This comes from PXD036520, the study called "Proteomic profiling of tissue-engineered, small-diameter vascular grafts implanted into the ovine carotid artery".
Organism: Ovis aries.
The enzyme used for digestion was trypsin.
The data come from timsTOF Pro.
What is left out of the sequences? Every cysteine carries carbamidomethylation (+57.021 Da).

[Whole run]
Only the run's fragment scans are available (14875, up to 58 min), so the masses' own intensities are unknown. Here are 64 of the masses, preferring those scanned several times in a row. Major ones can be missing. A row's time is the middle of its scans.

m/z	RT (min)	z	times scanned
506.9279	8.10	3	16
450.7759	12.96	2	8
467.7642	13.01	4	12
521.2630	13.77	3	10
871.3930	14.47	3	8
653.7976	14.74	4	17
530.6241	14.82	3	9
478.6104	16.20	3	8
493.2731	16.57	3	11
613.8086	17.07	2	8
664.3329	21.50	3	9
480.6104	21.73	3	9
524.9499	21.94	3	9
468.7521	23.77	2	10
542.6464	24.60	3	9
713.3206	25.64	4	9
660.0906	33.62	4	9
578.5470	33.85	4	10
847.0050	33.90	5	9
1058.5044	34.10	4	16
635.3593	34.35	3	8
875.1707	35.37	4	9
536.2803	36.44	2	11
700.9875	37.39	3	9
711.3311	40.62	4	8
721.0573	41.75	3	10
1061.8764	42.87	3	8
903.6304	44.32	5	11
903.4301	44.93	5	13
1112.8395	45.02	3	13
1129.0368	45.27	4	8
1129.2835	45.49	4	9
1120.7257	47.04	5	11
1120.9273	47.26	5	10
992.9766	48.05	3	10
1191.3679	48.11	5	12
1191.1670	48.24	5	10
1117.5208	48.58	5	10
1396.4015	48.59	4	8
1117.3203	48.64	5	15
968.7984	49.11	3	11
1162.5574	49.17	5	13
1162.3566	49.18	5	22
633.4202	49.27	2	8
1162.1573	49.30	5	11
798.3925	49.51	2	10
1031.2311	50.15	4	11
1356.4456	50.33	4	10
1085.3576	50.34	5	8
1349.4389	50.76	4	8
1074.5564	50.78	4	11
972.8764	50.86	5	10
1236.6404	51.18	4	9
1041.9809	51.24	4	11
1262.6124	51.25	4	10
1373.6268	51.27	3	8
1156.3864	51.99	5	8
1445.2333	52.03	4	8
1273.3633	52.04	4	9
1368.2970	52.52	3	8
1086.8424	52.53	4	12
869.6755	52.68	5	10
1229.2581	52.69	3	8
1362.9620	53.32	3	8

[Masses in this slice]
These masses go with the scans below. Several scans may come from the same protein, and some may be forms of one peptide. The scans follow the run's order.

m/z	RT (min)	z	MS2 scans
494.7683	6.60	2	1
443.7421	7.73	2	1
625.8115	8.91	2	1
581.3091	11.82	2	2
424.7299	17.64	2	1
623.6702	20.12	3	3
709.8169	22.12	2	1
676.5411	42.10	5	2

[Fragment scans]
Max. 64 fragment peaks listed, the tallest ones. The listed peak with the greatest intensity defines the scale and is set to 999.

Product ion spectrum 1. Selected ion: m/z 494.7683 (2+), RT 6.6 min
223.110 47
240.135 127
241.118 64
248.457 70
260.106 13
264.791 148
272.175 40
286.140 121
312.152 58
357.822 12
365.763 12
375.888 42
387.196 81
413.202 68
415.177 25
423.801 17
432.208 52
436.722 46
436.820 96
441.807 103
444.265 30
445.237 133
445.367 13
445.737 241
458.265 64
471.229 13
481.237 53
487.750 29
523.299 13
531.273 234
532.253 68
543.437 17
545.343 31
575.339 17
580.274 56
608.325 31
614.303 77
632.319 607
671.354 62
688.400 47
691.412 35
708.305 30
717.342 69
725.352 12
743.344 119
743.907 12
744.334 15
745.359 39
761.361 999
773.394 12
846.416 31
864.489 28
Plausible peptides:
* VKETVCPR, 0.99
From: Cathelicidin-2 (CATHL2, P79362) (or a close relative)
Identified fragments: 761.361 is y6 | 632.319 is y5 | 531.273 is y4 | 445.237 is y7(2+) | 614.303 is y5-H2O | 458.265 is b4 | 432.208 is y3 | 436.722 is y7-NH3(2+) | 272.175 is y2 | 415.177 is y3-NH3 | 744.334 is y6-NH3

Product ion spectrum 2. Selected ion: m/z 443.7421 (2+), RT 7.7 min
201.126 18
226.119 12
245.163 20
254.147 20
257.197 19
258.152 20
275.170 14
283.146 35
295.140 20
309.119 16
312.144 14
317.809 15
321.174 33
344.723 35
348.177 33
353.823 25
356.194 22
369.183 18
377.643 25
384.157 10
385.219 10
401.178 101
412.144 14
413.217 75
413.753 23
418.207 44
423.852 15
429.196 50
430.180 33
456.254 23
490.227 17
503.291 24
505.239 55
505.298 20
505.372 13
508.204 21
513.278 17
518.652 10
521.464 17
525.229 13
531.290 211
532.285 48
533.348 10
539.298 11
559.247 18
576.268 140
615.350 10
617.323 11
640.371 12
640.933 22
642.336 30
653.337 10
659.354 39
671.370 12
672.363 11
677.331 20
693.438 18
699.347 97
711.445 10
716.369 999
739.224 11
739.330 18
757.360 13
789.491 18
Plausible peptides:
* AVGQLNER, 0.99
From: Cathelicidin-2 (CATHL2, P79362)
Identified fragments: 716.369 is y6 | 531.290 is y4 | 401.178 is y3-NH3 | 699.347 is y6-NH3 | 413.217 is int(GQLN) | 418.207 is y3 | 659.354 is y5 | 321.174 is y5-H2O(2+) | 356.194 is b4 | 513.278 is y4-H2O

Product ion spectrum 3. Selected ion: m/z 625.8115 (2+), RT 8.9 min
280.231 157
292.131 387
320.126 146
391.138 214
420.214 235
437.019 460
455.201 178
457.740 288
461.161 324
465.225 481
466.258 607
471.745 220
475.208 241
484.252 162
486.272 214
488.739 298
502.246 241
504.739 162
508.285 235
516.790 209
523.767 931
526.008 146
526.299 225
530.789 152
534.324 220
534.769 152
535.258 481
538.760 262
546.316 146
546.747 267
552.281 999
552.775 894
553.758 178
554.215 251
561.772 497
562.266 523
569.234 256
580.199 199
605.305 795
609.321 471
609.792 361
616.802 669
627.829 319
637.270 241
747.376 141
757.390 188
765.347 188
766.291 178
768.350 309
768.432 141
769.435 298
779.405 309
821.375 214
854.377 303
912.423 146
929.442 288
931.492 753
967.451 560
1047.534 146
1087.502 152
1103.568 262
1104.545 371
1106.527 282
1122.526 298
Plausible peptides:
* FGDYNKELHK, 0.99
From: FERM domain-containing protein (JEQ12_018975, A0A836CZM5)
Identified fragments: 552.281 is y9(2+) | 523.767 is y8(2+) | 931.492 is y7 | 616.802 is p-H2O(2+) | 466.258 is y7(2+) | 967.451 is b8 | 292.131 is a3 | 854.377 is b7 | 457.740 is y7-NH3(2+) | 1103.568 is y9 | 508.285 is y4-H2O | 526.299 is y4 | 580.199 is b5-NH3 | 1087.502 is b9-NH3 | 320.126 is b3 | 768.432 is y6

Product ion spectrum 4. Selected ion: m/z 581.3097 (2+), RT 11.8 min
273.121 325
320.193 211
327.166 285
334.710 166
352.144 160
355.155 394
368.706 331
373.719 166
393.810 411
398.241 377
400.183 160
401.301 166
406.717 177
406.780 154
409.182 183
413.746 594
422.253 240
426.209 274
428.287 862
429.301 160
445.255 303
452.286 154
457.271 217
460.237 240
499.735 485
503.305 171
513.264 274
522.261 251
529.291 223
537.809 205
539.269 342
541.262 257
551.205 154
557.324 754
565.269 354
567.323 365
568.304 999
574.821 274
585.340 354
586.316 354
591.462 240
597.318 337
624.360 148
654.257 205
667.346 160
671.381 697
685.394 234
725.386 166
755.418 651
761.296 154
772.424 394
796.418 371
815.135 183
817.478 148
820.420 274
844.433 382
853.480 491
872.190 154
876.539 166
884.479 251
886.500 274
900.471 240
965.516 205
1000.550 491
Plausible peptides:
* SVKLENTVQGS, 0.90
From: S100 calcium binding protein A14 (S100A14, A0AC11AP42)
Identified fragments: 428.287 is b4 | 557.324 is b5 | 671.381 is b6 | 853.480 is b8-H2O | 772.424 is b7 | 273.121 is y3-H2O

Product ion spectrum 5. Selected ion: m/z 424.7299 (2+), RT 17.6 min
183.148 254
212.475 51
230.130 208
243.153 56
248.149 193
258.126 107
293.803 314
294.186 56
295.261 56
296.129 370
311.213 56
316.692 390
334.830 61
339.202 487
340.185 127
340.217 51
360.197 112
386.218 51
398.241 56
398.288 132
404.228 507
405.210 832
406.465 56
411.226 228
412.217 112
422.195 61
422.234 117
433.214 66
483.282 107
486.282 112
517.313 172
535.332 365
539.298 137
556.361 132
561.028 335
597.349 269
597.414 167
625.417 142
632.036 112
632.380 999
Plausible peptides:
* ESPLQFK, 0.95
From: FERM domain-containing protein (JEQ12_018975, A0A836CZM5)
Identified fragments: 632.380 is y5 | 405.210 is y3-NH3 | 404.228 is y3-H2O | 339.202 is int(PLQ) | 316.692 is y5(2+) | 296.129 is b3-H2O | 535.332 is y4 | 517.313 is y4-H2O | 422.234 is y3 | 294.186 is y2

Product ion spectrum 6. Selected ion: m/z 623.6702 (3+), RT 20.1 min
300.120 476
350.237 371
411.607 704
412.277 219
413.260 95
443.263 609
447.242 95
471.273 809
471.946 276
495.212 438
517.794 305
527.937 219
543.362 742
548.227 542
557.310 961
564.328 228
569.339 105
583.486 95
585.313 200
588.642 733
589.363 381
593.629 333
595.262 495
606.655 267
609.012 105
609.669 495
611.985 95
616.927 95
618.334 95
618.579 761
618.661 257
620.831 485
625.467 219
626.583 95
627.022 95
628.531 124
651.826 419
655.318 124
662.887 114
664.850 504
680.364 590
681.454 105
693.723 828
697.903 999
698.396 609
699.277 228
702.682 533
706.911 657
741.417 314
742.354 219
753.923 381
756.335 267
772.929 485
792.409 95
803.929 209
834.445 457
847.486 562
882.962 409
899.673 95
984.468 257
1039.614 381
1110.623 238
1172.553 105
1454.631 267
Plausible peptides:
* AQEEAGRLEADRLAALR, 0.90
From: FERM domain-containing protein (JEQ12_018975, A0A836CZM5)
Identified fragments: 697.903 is y13-NH3(2+) | 543.362 is y5 | 443.263 is y8(2+) | 350.237 is y6(2+) | 984.468 is b9 | 1110.623 is y10-NH3 | 564.328 is y10(2+) | 742.354 is b7 | 655.318 is b12-NH3(2+)

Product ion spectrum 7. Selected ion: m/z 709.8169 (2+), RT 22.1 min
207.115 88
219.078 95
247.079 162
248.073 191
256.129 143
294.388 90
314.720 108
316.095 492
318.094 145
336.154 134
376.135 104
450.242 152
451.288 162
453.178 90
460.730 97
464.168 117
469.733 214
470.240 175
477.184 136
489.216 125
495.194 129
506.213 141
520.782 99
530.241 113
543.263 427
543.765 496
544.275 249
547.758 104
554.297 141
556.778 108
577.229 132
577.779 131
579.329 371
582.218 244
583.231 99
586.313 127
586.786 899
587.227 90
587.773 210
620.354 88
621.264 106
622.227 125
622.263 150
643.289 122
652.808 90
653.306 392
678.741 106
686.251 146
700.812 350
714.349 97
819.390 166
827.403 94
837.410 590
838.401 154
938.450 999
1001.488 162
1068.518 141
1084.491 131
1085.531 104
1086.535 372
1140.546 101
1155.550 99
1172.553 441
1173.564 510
Plausible peptides:
* DMSFTEEEFKR, 0.99
From: Adenosine deaminase (ADA, A0AC11BFP1)
Identified fragments: 938.450 is y7 | 586.786 is y9(2+) | 837.410 is y6 | 1173.564 is y9 M+1 | 543.765 is y8(2+) M+1 | 316.095 is b3-H2O | 1172.553 is y9 | 543.263 is y8(2+) | 579.329 is y4 | 700.812 is p-H2O(2+) | 582.218 is b5 | 469.733 is y7(2+) | 819.390 is y6-H2O | 247.079 is b2 | 1068.518 is y8-NH3 | 336.154 is int(SFT) | 577.779 is y9-H2O(2+) | 643.289 is y10-H2O(2+) | 1085.531 is y8 | 1155.550 is y9-NH3 | 460.730 is y7-H2O(2+) | 219.078 is a2

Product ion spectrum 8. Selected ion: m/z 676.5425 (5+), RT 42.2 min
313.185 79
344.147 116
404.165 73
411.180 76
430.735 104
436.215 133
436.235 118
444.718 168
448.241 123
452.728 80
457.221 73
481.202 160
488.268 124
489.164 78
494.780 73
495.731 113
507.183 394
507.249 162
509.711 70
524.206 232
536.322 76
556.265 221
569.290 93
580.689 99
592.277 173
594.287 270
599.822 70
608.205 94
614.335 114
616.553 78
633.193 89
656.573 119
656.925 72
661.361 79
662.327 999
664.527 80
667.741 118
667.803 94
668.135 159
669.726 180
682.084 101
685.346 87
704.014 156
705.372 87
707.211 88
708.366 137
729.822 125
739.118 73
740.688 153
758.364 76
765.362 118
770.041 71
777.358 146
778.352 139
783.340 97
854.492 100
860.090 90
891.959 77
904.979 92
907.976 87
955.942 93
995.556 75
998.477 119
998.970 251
Plausible peptides: unassigned

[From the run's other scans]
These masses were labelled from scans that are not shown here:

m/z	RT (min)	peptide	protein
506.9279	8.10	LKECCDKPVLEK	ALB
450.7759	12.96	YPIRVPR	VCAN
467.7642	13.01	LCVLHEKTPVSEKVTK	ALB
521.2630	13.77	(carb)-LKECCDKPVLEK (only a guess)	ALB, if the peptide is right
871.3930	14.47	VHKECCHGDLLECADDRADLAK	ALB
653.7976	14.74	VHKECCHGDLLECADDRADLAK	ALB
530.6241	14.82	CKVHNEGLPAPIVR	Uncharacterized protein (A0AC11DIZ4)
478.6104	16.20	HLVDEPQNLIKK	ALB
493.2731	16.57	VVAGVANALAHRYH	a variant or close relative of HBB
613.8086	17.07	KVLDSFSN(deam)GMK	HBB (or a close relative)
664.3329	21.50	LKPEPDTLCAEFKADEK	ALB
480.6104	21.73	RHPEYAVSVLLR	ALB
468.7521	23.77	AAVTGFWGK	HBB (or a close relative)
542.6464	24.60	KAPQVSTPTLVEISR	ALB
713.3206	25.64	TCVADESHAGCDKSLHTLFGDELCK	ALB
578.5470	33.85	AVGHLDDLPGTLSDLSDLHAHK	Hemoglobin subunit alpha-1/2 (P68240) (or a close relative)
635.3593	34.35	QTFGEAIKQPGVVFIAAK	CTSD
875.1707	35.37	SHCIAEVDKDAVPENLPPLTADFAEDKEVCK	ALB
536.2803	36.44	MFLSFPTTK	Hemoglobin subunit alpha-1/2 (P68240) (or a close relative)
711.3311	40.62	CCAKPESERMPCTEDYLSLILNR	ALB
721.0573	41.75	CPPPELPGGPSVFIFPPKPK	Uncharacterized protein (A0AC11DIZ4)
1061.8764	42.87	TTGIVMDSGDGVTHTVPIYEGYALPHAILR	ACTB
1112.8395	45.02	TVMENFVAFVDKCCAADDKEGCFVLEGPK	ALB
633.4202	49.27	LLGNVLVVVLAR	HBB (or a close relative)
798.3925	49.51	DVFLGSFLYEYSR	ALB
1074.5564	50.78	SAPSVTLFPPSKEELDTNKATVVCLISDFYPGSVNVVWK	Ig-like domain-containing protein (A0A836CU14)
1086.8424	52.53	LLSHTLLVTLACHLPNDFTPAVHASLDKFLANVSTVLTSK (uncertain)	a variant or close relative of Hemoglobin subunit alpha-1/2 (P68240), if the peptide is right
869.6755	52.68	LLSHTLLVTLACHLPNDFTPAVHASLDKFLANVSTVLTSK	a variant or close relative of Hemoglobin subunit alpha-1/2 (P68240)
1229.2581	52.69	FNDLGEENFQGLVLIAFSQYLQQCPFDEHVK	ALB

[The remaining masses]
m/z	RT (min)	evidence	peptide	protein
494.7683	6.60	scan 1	VKETVCPR	CATHL2 (or a close relative)
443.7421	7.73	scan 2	AVGQLNER	CATHL2
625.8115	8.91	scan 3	FGDYNKELHK	FERM domain-containing protein (A0A836CZM5)
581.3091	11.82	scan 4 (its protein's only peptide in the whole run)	SVKLENTVQGS	S100A14 (rests on one peptide)
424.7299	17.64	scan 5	ESPLQFK	FERM domain-containing protein (A0A836CZM5)
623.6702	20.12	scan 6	AQEEAGRLEADRLAALR	FERM domain-containing protein (A0A836CZM5)
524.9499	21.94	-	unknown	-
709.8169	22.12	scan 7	DMSFTEEEFKR	ADA
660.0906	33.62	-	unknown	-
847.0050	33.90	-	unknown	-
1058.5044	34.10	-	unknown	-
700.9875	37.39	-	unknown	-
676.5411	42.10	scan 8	unknown	-
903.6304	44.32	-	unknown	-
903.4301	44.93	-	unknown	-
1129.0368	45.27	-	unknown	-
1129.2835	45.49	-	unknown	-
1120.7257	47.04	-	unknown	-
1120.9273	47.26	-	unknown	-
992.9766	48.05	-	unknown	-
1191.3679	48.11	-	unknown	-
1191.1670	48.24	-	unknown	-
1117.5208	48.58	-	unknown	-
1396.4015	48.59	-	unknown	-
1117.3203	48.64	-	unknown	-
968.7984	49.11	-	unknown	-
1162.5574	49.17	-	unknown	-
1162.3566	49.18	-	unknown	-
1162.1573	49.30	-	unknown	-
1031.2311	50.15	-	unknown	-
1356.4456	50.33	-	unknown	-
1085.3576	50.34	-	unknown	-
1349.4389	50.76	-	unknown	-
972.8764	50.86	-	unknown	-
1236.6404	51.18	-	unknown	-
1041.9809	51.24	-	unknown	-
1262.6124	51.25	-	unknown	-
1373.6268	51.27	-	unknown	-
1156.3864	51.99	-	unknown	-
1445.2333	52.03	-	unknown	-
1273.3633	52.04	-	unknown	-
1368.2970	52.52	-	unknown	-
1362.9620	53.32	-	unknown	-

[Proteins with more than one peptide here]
- Scans 1 and 2: 2 peptides of Cathelicidin-2 (CATHL2, P79362). These scans cover residues 41-48 and 80-87 of its 176 residues. 1 of the peptides could also come from a close relative.
- Scans 3, 5 and 6: 3 peptides of FERM domain-containing protein (JEQ12_018975, A0A836CZM5). These scans cover residues 230-236, 291-300 and 539-555 of its 738 residues.